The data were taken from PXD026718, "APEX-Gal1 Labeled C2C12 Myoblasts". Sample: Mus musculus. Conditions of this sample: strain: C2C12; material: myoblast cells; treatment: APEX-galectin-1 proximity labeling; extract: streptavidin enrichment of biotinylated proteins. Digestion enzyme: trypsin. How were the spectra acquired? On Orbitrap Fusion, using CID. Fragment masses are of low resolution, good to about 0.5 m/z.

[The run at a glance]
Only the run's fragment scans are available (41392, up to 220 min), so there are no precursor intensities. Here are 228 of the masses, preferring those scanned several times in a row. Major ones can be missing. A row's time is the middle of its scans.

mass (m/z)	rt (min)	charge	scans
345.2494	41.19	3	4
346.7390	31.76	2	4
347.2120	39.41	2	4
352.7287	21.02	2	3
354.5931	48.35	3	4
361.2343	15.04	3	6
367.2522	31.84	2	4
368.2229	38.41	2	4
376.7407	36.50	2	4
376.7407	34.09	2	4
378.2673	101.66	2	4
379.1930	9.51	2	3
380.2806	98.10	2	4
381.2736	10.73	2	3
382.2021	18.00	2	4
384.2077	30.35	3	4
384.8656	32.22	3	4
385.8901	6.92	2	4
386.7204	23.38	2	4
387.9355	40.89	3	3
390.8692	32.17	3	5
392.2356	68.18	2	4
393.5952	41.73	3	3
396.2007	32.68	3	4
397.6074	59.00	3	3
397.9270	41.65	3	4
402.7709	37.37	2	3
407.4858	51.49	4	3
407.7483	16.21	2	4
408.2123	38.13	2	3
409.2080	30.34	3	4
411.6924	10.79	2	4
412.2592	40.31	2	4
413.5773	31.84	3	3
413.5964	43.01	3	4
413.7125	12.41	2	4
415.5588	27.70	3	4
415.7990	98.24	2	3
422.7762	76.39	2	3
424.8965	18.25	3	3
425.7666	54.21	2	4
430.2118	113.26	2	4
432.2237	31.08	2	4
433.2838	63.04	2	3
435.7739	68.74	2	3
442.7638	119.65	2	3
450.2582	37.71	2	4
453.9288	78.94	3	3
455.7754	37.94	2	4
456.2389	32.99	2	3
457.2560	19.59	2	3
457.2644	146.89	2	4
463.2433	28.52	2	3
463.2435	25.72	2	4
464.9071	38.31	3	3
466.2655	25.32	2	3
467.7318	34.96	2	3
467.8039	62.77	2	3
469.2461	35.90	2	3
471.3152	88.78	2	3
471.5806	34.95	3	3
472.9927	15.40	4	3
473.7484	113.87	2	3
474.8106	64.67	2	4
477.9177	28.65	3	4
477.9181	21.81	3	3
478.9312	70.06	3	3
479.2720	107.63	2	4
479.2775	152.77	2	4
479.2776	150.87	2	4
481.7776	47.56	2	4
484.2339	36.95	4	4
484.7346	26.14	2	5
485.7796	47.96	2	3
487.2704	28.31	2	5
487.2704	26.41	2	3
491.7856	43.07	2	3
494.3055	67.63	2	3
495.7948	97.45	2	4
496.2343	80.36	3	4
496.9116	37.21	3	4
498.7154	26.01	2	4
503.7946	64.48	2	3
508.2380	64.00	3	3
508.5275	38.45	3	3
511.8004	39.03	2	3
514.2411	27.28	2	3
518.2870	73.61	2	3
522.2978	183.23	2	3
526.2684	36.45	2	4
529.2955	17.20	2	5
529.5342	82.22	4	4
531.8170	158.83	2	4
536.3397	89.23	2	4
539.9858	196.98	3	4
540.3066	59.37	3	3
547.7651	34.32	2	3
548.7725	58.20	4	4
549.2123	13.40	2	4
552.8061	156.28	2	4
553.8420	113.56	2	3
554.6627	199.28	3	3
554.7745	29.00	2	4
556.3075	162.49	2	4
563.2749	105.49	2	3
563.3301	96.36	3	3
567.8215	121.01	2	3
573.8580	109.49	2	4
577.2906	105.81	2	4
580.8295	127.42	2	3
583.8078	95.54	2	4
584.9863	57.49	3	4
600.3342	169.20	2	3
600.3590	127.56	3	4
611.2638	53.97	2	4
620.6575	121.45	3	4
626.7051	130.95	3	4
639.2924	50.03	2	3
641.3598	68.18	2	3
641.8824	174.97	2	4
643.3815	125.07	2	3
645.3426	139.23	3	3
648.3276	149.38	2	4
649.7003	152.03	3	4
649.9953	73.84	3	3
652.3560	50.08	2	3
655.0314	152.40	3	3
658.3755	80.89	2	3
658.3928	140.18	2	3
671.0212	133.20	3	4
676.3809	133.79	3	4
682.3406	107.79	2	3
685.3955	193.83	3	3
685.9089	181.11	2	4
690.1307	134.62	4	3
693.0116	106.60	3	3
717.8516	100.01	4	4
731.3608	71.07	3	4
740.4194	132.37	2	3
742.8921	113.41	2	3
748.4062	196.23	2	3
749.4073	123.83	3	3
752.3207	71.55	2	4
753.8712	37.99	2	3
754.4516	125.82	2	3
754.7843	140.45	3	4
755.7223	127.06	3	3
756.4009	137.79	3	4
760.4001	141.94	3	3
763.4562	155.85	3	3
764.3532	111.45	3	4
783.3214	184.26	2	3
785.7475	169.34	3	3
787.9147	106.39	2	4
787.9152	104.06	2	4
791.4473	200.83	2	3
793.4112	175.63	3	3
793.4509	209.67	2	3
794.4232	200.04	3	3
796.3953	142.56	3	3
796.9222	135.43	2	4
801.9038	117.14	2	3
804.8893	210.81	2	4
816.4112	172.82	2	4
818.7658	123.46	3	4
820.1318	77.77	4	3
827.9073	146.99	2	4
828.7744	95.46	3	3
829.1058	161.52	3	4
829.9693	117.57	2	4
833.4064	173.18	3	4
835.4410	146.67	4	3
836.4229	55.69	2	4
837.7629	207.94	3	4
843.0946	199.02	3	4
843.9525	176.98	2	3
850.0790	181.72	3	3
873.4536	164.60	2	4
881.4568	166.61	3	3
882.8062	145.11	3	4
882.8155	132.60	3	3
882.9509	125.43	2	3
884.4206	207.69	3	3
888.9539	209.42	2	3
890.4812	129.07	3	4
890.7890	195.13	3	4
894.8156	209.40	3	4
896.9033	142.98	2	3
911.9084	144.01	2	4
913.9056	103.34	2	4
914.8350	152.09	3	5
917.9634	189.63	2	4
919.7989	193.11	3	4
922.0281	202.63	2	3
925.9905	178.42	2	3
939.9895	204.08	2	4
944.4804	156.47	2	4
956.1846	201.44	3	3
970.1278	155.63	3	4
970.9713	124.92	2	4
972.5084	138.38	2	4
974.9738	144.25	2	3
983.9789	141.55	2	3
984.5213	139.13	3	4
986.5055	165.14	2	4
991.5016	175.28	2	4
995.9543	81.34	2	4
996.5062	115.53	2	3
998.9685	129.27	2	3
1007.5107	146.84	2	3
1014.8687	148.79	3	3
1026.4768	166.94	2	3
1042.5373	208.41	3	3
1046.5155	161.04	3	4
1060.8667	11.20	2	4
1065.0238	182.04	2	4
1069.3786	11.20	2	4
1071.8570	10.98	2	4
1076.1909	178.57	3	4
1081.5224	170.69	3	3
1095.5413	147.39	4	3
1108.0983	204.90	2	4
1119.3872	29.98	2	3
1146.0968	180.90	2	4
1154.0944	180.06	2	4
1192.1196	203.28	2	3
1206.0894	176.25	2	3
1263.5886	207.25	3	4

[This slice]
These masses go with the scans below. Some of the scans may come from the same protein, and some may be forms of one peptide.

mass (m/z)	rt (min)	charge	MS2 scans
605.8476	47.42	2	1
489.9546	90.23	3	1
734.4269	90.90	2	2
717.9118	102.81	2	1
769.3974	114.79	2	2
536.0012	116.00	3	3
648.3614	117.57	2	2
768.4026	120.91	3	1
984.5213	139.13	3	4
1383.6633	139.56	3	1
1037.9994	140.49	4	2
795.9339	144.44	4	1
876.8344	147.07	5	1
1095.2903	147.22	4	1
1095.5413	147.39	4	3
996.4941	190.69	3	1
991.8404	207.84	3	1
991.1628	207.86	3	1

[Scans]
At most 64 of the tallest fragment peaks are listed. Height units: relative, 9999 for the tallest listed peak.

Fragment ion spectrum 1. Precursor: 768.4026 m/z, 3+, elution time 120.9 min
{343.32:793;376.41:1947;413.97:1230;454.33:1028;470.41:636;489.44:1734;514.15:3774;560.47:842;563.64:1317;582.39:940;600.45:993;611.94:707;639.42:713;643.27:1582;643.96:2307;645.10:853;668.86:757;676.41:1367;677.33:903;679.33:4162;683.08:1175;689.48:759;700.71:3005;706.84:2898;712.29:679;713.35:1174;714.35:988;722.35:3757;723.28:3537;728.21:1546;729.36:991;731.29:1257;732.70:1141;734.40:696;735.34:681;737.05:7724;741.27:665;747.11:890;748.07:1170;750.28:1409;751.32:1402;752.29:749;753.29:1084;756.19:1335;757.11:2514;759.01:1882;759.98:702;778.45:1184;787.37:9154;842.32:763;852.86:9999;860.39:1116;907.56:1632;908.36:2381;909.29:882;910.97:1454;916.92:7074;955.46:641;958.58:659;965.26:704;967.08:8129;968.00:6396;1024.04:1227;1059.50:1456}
Sequences that fit:
1. VSALTQMESAC[+57.0215]VSIHEALK[+229.1629], 99%
Explained peaks:
- 343.32: a4+
- 376.41: y1+
- 413.97: y5++
- 454.33: b5-H2O+
- 470.41: y6++
- 489.44: y2+
- 514.15: y7++
- 560.47: y3+
- 582.39: b6-H2O+
- 600.45: b6+
- 643.27: y9++
- 679.33: y10++
- 683.08: b13++ or y16+++
- 689.48: y4+
- 713.35: b7-H2O+ or y11-H2O++
- 722.35: y11++
- 731.29: b7+
- 787.37: y12++
- 842.32: b8-H2O+
- 852.86: y13++
- 860.39: b8+
- 916.92: y14++
- 955.46: b18-H2O++
- 967.08: y15++
- 1059.50: y17++

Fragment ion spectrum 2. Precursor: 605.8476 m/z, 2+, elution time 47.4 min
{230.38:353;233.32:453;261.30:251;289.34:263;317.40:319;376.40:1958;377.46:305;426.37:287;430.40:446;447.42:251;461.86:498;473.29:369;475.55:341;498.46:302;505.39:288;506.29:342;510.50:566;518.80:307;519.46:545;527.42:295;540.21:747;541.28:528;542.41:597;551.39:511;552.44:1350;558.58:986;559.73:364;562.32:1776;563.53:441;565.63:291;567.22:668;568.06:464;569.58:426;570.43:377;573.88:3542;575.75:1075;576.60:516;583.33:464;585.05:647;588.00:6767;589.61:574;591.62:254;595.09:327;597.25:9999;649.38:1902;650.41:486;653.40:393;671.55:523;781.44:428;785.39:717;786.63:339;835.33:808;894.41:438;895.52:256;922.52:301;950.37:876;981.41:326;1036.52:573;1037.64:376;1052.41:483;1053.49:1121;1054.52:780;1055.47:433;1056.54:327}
Sequences that fit:
1. [+229.1629]-SLQLNHNR, 99%
Explained peaks:
- 597.25: precursor-H2O++
- 781.44: y6+
- 785.39: b5+
- 894.41: y7+
- 895.52: y7+ 13C
- 922.52: b6+
- 1036.52: b7+
- 1037.64: b7+ 13C

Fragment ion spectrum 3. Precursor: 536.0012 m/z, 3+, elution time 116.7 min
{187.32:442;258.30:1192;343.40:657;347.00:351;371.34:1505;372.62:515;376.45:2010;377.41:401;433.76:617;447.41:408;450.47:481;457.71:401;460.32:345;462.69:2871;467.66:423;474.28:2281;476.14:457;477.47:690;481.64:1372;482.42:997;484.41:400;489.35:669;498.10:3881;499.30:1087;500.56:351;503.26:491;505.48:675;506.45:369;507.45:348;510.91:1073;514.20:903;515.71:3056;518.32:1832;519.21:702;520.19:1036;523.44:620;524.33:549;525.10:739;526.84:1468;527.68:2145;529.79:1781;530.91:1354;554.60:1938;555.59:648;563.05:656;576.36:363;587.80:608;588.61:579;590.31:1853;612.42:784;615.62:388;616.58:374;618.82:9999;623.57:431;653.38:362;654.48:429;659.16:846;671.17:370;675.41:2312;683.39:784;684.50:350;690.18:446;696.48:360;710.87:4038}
Sequences that fit:
1. SVAIGALAPLSHLK[+229.1629], 99%
Explained peaks:
- 187.32: b2+
- 258.30: b3+
- 371.34: b4+
- 376.45: y1+
- 377.41: y1+ 13C
- 462.69: y6++
- 474.28: y12+++
- 498.10: y7++
- 554.60: y8++
- 590.31: y9++
- 612.42: b7+
- 618.82: y10++
- 675.41: y11++
- 683.39: b8+
- 684.50: b8+ 13C
- 710.87: y12++

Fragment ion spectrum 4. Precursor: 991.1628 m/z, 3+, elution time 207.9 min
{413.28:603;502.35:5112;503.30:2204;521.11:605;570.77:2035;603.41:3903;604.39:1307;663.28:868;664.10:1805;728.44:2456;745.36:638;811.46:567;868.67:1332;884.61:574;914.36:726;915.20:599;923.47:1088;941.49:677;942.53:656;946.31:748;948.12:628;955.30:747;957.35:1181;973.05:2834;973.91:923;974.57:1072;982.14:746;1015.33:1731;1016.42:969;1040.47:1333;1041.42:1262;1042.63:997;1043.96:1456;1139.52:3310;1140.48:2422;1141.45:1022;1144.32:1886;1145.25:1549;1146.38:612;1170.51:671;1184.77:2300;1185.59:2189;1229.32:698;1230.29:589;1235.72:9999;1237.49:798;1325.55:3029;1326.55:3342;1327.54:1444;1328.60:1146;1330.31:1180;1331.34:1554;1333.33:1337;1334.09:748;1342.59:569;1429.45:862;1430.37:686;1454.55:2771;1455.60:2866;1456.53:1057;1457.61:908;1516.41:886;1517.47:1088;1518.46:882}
Sequences that fit:
1. [+229.1629]-LPLAGEMVVWEPALEDC[+57.0215]EVTPVTDA at M+1, 90%
Explained peaks:
- 502.35: y5+
- 503.30: y5+ 13C
- 603.41: y6+
- 604.39: y6+ 13C
- 663.28: b5-H2O+ or b10++
- 868.67: b14++
- 923.47: b7-H2O+
- 941.49: b7+
- 1040.47: b8+
- 1139.52: b9+
- 1140.48: b9+ 13C
- 1184.77: b19++
- 1325.55: b10+
- 1333.33: b22++
- 1454.55: b11+
- 1455.60: b11+ 13C
- 1516.41: y14+

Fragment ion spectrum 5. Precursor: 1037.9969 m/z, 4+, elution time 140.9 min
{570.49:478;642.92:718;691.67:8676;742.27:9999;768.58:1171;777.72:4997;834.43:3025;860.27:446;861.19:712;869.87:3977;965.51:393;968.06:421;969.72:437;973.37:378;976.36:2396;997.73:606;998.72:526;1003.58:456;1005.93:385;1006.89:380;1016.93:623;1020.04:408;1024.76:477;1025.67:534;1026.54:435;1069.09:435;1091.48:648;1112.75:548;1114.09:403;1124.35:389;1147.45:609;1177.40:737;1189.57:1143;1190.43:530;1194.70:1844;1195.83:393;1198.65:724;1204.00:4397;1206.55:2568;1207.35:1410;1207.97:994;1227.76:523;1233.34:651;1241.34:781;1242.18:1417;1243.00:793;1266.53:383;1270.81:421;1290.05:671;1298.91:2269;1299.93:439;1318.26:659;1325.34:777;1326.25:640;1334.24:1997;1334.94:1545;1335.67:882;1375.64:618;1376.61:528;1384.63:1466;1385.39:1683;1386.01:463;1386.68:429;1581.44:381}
Sequences that fit:
1. LEEGTYSC[+57.0215]LATNELGSAESSVNVALATPGEGGEDAVGHK[+229.1629], 90%
Explained peaks:
- 570.49: y3+
- 691.67: y12++
- 742.27: y21+++ or y13++
- 777.72: y14++
- 834.43: y15++
- 869.87: y16++
- 976.36: y18++
- 1025.67: y19++
- 1069.09: y20++
- 1112.75: y21++
- 1124.35: b10+
- 1177.40: y22++
- 1206.55: b23++
- 1227.76: y10+
- 1242.18: b24++
- 1266.53: y11-H2O+
- 1298.91: b25++
- 1334.24: b26++
- 1384.63: b27++

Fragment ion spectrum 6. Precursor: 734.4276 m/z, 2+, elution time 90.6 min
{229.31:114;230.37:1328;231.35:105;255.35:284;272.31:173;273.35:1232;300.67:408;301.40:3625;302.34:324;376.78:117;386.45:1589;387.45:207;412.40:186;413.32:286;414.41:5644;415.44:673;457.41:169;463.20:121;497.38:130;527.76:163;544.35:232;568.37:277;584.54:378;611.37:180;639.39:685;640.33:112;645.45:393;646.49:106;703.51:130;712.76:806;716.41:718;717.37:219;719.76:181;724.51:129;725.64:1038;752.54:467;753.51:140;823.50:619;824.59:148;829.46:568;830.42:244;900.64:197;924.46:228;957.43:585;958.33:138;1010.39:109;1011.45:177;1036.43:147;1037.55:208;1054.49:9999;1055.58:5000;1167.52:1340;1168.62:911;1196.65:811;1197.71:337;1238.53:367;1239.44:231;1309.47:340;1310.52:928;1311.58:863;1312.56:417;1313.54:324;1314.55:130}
Sequences that fit:
1. [+229.1629]-ALPGALATSGQPR, 99%
Explained peaks:
- 273.35: a1+
- 301.40: b1+
- 386.45: a2+
- 414.41: b2+
- 544.35: y5+
- 568.37: b4+
- 584.54: y12++
- 639.39: b5+
- 640.33: b5+ 13C
- 645.45: y6+
- 646.49: y6+ 13C
- 716.41: y7+
- 717.37: y7+ 13C
- 725.64: precursor-H2O++
- 752.54: b6+
- 753.51: b6+ 13C
- 823.50: b7+
- 824.59: b7+ 13C
- 829.46: y8+
- 830.42: y8+ 13C
- 924.46: b8+
- 957.43: y10+
- 958.33: y10+ 13C
- 1037.55: y11-NH3+
- 1054.49: y11+
- 1055.58: y11+ 13C
- 1167.52: y12+
- 1168.62: y12+ 13C
- 1196.65: b11+
- 1197.71: b11+ 13C

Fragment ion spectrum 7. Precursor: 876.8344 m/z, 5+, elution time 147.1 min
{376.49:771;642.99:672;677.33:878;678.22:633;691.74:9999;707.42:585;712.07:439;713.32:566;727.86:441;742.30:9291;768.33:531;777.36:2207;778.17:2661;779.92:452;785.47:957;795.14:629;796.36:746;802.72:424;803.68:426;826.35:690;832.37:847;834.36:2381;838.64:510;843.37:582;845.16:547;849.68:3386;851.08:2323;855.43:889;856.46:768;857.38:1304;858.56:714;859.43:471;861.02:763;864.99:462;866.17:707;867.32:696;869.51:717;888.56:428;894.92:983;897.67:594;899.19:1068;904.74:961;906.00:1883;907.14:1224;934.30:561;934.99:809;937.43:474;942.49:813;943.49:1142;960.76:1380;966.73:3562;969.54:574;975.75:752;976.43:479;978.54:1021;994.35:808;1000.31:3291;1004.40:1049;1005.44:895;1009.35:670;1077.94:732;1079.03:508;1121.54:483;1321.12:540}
Sequences that fit:
1. [+229.1629]-LEEGTYSC[+57.0215]LATNELGSAESSVNVALATPGEGGEDAVGHK[+229.1629] at M+2, 90%
Explained peaks:
- 642.99: y11++
- 677.33: b10++
- 691.74: y12++
- 742.30: y21+++
- 777.36: y14++
- 849.68: b13++
- 855.43: y6+
- 869.51: y16++
- 906.00: b14++
- 1121.54: b19++
- 1321.12: b23++

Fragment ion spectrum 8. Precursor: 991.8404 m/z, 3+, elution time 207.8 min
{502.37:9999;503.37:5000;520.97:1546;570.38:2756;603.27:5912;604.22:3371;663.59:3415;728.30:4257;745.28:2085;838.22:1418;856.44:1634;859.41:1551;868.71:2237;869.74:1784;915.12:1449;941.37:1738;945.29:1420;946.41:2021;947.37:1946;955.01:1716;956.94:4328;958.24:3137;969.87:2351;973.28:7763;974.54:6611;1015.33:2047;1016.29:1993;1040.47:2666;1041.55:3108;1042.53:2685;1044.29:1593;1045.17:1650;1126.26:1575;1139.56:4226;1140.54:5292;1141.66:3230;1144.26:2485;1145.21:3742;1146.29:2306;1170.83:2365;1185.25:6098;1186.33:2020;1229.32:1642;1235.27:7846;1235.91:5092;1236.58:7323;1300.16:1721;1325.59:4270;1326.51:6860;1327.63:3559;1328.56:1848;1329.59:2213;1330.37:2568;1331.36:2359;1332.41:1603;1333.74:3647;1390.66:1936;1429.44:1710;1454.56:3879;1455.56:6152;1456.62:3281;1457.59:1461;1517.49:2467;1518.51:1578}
Sequences that fit:
1. [+229.1629]-LPLAGEMVVWEPALEDC[+57.0215]EVTPVTDA at M+3, 80%
Explained peaks:
- 502.37: y5+
- 603.27: y6+
- 859.41: b14-H2O++
- 868.71: b14++
- 941.37: b7+
- 1040.47: b8+
- 1139.56: b9+
- 1235.27: y11+ or b20++
- 1325.59: b10+
- 1454.56: b11+

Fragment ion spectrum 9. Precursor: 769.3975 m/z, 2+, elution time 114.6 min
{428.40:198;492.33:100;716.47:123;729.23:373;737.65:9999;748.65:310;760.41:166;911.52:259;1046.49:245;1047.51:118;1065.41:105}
Sequences that fit:
1. [+229.1629]-M[+15.9949]DSNELAFIPR, 60%
Explained peaks:
- 492.33: b2+
- 1046.49: y9+
- 1047.51: y9+ 13C

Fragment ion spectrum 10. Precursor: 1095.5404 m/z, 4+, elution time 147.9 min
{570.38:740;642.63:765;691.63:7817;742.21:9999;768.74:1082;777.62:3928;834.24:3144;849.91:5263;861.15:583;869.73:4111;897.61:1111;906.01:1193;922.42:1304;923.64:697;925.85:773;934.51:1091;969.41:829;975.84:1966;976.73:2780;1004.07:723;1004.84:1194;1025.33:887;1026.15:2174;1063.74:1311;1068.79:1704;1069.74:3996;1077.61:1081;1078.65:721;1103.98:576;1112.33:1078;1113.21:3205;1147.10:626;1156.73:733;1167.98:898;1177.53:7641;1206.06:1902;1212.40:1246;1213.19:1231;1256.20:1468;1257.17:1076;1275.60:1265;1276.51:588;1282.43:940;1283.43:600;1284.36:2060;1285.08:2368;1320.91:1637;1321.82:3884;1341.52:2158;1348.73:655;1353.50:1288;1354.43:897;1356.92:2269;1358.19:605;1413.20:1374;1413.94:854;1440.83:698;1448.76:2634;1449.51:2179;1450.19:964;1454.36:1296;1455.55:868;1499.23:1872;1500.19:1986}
Sequences that fit:
1. [+229.1629]-LEEGTYSC[+57.0215]LATNELGSAESSVNVALATPGEGGEDAVGHK[+229.1629] at M+1, 95%
Explained peaks:
- 570.38: y3+
- 691.63: y12++
- 742.21: y21+++ or y13++
- 777.62: y14++
- 834.24: y15++
- 869.73: y16++
- 922.42: b6+
- 1177.53: y22++
- 1256.20: y24++
- 1282.43: b9+
- 1283.43: b9+ 13C
- 1285.08: y25++
- 1341.52: y26++
- 1353.50: b10+
- 1354.43: b10+ 13C
- 1356.92: b24++
- 1413.20: b25++
- 1448.76: b26++
- 1499.23: b27++

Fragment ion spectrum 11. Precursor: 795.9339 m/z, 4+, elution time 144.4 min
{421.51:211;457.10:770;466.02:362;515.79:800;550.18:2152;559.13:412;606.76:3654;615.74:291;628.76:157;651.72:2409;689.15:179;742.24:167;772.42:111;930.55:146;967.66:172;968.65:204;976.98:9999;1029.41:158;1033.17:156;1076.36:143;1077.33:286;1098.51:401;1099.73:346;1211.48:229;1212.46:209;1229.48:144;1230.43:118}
Sequences that fit:
1. [+229.1629]-TWALASAVSIPEQDNIAC[+57.0215]TTPHVLK[+229.1629], 90%
Explained peaks:
- 515.79: b8++
- 651.72: y15+++
- 976.98: y15++
- 1029.41: b8+
- 1098.51: b9-H2O+
- 1211.48: b10-H2O+
- 1212.46: b10-H2O+ 13C

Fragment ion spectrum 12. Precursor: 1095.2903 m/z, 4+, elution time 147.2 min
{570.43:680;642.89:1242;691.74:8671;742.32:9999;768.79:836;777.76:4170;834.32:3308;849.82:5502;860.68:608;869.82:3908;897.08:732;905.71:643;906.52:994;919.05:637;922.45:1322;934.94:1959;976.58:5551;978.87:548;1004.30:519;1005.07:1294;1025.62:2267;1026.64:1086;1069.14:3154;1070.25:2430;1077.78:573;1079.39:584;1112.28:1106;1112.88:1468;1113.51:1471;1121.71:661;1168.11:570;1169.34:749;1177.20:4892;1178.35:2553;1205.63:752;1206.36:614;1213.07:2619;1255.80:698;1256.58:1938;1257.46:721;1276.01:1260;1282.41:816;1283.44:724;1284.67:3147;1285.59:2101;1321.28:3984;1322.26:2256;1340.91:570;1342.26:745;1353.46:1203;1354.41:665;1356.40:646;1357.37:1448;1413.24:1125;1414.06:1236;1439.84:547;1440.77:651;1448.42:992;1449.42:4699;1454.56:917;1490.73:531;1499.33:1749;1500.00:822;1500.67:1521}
Compared with scan 5, the neutral mass is about 229.17 Da heavier. Shared peaks include scan 5's y3+, y12++, y14++, y15++, y16++, y19++, y20++ and y22++. Shifted by that mass, divided by the ion's charge: that scan's b10+ to 1353.46, b23++ to 1321.28, b25++ to 1413.24, b27++ to 1499.33.
Sequences that fit:
1. [+229.1629]-LEEGTYSC[+57.0215]LATNELGSAESSVNVALATPGEGGEDAVGHK[+229.1629], 99%
Explained peaks:
- 570.43: y3+
- 642.89: y11++
- 691.74: y12++
- 742.32: y21+++ or y13++
- 777.76: y14++
- 834.32: y15++
- 869.82: y16++
- 919.05: y17++
- 922.45: b6+
- 1025.62: y19++
- 1069.14: y20++
- 1112.88: y21++ or b19-H2O++
- 1121.71: b19++
- 1168.11: y22-H2O++
- 1169.34: b8+
- 1177.20: y22++
- 1205.63: b21-H2O++
- 1213.07: y23++
- 1256.58: y24++
- 1282.41: b9+
- 1283.44: b9+ 13C
- 1284.67: y11+
- 1285.59: y11+ 13C
- 1321.28: b23++
- 1353.46: b10+
- 1354.41: b10+ 13C
- 1413.24: b25++
- 1439.84: b26-H2O++
- 1454.56: b11+
- 1499.33: b27++

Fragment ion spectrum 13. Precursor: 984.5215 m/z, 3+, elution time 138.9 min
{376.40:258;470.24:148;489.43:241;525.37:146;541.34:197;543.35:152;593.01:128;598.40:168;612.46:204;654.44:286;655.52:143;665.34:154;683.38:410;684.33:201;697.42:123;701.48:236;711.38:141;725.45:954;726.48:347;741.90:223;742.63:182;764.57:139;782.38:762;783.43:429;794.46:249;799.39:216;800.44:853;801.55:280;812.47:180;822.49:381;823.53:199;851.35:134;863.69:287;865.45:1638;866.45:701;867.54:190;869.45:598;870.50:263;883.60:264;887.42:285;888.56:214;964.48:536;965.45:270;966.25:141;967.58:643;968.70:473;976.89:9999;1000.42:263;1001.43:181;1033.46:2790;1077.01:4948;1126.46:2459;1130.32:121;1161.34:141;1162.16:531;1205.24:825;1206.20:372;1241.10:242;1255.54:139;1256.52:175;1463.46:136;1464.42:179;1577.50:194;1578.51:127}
Sequences that fit:
1. TWALASAVSIPEQDNIAC[+57.0215]TTPHVLK[+229.1629], 99%
Explained peaks:
- 376.40: y1+
- 489.43: y2+
- 701.48: b7+
- 725.45: y4+
- 741.90: y11++
- 782.38: b8-H2O+
- 783.43: b8-H2O+ 13C
- 799.39: y12++
- 800.44: b8+
- 801.55: b8+ 13C
- 822.49: y5+
- 823.53: y5+ 13C
- 863.69: y13++
- 865.45: y22+++
- 869.45: b9-H2O+
- 870.50: b9-H2O+ 13C
- 887.42: b9+
- 964.48: b18++
- 967.58: y15-H2O++
- 976.89: y15++
- 1000.42: b10+
- 1001.43: b10+ 13C
- 1033.46: y16++
- 1077.01: y17++
- 1126.46: y18++
- 1205.24: y20++

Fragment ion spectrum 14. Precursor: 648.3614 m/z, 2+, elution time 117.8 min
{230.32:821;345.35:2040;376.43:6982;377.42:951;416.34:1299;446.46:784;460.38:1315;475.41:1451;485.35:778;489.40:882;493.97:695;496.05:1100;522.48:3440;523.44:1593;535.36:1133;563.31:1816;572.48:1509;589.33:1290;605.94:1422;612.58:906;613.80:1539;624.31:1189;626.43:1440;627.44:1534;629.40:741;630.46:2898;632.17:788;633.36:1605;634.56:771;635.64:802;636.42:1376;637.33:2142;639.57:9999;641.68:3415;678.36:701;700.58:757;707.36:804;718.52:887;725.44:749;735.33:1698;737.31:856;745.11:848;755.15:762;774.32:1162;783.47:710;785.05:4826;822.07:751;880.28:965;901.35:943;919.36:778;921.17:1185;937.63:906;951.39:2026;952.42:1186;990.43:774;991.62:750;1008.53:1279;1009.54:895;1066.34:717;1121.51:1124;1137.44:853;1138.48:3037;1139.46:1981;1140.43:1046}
Sequences that fit:
1. [+229.1629]-DAFSSLSALR, 99%
Explained peaks:
- 345.35: b1+
- 416.34: b2+
- 446.46: y4+
- 535.36: a3+
- 563.31: b3+
- 629.40: y6-NH3+
- 639.57: precursor-H2O++
- 737.31: b5+
- 919.36: b7-H2O+
- 937.63: b7+
- 951.39: y9+
- 952.42: y9+ 13C
- 990.43: b8-H2O+
- 1008.53: b8+
- 1009.54: b8+ 13C
- 1121.51: b9+

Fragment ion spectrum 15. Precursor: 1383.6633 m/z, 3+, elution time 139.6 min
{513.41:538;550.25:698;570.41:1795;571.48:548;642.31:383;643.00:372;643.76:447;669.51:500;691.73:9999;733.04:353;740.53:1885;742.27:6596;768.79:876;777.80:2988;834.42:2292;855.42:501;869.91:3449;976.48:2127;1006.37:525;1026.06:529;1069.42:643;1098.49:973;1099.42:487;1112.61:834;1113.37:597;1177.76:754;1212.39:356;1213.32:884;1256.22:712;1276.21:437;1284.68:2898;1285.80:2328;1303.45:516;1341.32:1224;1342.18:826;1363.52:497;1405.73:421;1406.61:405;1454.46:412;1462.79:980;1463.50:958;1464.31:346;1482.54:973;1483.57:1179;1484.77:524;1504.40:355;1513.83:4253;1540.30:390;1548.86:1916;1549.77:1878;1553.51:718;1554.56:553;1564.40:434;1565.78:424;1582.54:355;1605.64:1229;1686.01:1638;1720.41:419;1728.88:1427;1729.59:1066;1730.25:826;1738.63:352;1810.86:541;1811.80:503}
The same neutral mass as scan 5, at another charge. Shared peaks include scan 5's y3+, y12++, y15++, y16++ and y21++.
Sequences that fit:
1. LEEGTYSC[+57.0215]LATNELGSAESSVNVALATPGEGGEDAVGHK[+229.1629], 99%
Explained peaks:
- 513.41: y2+
- 570.41: y3+
- 571.48: y3+ 13C
- 643.00: y11++
- 669.51: y4+
- 691.73: y12++
- 740.53: y5+
- 742.27: y21+++
- 834.42: y15++
- 855.42: y6+
- 869.91: y16++
- 1098.49: y9+
- 1099.42: y9+ 13C
- 1112.61: y21++
- 1256.22: y24++
- 1284.68: y11+
- 1285.80: y11+ 13C
- 1341.32: y26++
- 1405.73: y27++
- 1462.79: y28++
- 1504.40: y29-H2O++
- 1548.86: y30++
- 1605.64: y31++
- 1728.88: y33++

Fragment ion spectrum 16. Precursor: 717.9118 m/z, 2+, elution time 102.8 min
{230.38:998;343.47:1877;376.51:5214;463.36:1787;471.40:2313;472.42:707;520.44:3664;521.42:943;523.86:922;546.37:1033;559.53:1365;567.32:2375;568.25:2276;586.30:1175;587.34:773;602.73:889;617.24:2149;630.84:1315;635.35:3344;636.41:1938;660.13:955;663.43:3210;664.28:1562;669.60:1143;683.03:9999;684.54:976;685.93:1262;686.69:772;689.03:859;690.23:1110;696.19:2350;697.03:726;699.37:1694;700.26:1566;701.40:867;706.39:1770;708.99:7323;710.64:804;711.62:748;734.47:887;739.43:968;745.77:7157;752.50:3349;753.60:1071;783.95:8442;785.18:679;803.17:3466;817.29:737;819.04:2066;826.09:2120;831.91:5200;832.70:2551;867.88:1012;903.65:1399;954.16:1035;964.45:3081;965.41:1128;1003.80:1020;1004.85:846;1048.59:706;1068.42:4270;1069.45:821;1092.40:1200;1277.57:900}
Sequences that fit:
1. [+229.1629]-LQPDTTYIVR, 90%
Explained peaks:
- 376.51: y6++
- 471.40: b2+
- 472.42: b2+ 13C
- 708.99: precursor-H2O++
- 734.47: y6-H2O+
- 752.50: y6+
- 753.60: y6+ 13C
- 964.45: y8+
- 965.41: y8+ 13C
- 1048.59: b7+
- 1092.40: y9+

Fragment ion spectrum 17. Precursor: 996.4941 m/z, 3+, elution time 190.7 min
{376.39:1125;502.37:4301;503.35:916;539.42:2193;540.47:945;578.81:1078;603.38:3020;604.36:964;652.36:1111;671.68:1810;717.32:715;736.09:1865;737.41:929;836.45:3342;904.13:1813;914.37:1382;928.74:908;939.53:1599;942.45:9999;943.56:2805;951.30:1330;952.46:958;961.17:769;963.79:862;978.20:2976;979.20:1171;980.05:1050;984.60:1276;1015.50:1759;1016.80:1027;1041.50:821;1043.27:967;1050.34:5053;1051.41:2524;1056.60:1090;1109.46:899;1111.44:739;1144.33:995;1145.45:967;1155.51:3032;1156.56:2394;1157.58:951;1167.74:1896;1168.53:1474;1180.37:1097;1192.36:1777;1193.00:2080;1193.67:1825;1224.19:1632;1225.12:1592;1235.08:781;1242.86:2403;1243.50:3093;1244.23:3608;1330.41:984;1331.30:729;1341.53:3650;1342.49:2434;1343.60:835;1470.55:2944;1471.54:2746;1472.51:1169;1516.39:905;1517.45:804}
Sequences that fit:
1. [+229.1629]-LPLAGEM[+15.9949]VVWEPALEDC[+57.0215]EVTPVTDA at M+1, 85%
Explained peaks:
- 502.37: y5+
- 503.35: y5+ 13C
- 603.38: y6+
- 604.36: y6+ 13C
- 1056.60: b8+
- 1155.51: b9+
- 1156.56: b9+ 13C
- 1193.00: b19++
- 1243.50: b20++
- 1341.53: b10+ or b22++
- 1470.55: b11+
- 1471.54: b11+ 13C
- 1516.39: y14+
- 1517.45: y14+ 13C

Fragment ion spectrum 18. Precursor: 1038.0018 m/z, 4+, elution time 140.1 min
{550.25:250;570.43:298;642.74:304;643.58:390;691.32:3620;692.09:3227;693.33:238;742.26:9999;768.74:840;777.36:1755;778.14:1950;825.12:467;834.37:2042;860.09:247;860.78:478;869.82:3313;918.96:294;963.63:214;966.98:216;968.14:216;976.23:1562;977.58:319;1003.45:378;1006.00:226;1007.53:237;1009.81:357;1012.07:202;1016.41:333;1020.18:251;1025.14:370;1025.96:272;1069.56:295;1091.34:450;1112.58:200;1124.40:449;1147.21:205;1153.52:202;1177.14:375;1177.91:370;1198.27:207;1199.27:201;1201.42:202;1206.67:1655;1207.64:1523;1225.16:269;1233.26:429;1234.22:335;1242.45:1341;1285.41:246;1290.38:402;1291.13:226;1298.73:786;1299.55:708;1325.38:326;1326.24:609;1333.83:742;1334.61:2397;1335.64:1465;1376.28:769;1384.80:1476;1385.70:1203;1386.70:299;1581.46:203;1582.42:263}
Same neutral mass as scan 15, at another charge. The peaks in common include scan 15's y3+, y12++, y15++, y16++ and y21+++.
Sequences that fit:
1. LEEGTYSC[+57.0215]LATNELGSAESSVNVALATPGEGGEDAVGHK[+229.1629], 90%
Explained peaks:
- 570.43: y3+
- 691.32: y12++
- 742.26: y21+++
- 777.36: y14++
- 834.37: y15++
- 869.82: y16++
- 976.23: y18++
- 1124.40: b10+
- 1177.14: y22++
- 1206.67: b23++
- 1242.45: b24++
- 1298.73: b25++
- 1334.61: b26++
- 1384.80: b27++

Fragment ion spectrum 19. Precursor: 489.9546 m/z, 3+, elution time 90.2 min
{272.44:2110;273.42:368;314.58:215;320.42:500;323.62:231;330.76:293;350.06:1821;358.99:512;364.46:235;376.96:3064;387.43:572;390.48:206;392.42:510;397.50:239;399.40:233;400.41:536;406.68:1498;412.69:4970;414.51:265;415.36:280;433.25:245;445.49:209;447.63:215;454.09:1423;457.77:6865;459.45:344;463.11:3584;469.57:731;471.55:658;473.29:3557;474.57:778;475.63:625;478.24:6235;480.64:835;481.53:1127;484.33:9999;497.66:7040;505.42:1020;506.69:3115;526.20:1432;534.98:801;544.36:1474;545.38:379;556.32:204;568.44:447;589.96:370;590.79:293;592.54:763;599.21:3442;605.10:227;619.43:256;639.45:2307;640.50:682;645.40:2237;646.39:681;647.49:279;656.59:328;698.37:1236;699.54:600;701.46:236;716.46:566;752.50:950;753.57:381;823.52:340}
The same neutral mass as scan 6, in a different charge state and at about the same time. The peaks in common include scan 6's b4+, b5+, b6+, b7+, y5+, y6+ and y7+.
Sequences that fit:
1. [+229.1629]-ALPGALATSGQPR, 99%
Explained peaks:
- 376.96: b6++
- 412.69: b7++
- 415.36: y8++
- 454.09: b8-H2O++
- 463.11: b8++
- 484.33: precursor-H2O+++
- 506.69: b9++
- 534.98: b10++
- 544.36: y5+
- 545.38: y5+ 13C
- 568.44: b4+
- 599.21: b11++
- 639.45: b5+
- 640.50: b5+ 13C
- 645.40: y6+
- 646.39: y6+ 13C
- 698.37: y7-H2O+
- 699.54: y7-H2O+ 13C
- 716.46: y7+
- 752.50: b6+
- 753.57: b6+ 13C
- 823.52: b7+

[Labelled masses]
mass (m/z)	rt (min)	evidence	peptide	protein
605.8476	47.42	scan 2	[+229.1629]-SLQLNHNR	Islr
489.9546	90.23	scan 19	[+229.1629]-ALPGALATSGQPR	Islr
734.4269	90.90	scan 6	[+229.1629]-ALPGALATSGQPR	Islr
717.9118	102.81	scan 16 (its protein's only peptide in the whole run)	[+229.1629]-LQPDTTYIVR	Epha1 (rests on one peptide)
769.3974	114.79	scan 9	[+229.1629]-M[+15.9949]DSNELAFIPR (uncertain)	Islr, if the peptide is right
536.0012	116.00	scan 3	SVAIGALAPLSHLK[+229.1629]	Islr
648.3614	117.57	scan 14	[+229.1629]-DAFSSLSALR	Islr
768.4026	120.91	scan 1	VSALTQMESAC[+57.0215]VSIHEALK[+229.1629]	Tmed7
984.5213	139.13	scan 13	TWALASAVSIPEQDNIAC[+57.0215]TTPHVLK[+229.1629]	Islr
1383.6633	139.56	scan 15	LEEGTYSC[+57.0215]LATNELGSAESSVNVALATPGEGGEDAVGHK[+229.1629]	Islr
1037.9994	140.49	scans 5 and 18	LEEGTYSC[+57.0215]LATNELGSAESSVNVALATPGEGGEDAVGHK[+229.1629]	Islr
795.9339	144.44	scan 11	[+229.1629]-TWALASAVSIPEQDNIAC[+57.0215]TTPHVLK[+229.1629]	Islr
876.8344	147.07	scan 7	[+229.1629]-LEEGTYSC[+57.0215]LATNELGSAESSVNVALATPGEGGEDAVGHK[+229.1629] at M+2	Islr
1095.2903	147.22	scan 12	[+229.1629]-LEEGTYSC[+57.0215]LATNELGSAESSVNVALATPGEGGEDAVGHK[+229.1629]	Islr
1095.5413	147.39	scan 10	[+229.1629]-LEEGTYSC[+57.0215]LATNELGSAESSVNVALATPGEGGEDAVGHK[+229.1629] at M+1	Islr
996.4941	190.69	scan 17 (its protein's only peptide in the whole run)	[+229.1629]-LPLAGEM[+15.9949]VVWEPALEDC[+57.0215]EVTPVTDA at M+1	Il3ra (rests on one peptide)
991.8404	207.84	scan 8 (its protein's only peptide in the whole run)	[+229.1629]-LPLAGEMVVWEPALEDC[+57.0215]EVTPVTDA at M+3 (uncertain)	Il3ra, if the peptide is right (rests on one peptide)
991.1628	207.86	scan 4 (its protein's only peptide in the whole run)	[+229.1629]-LPLAGEMVVWEPALEDC[+57.0215]EVTPVTDA at M+1	Il3ra (rests on one peptide)

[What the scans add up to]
- Scans 2, 3, 5, 6, 7, 10, 11, 12, 13, 14, 15, 18 and 19: 6 peptides of Immunoglobulin superfamily containing leucine-rich repeat protein (Islr, Q6GU68). These scans cover residues 88-101, 140-157, 193-217, 291-303 and 320-358 of its 428 residues. Scan 9 may belong here too.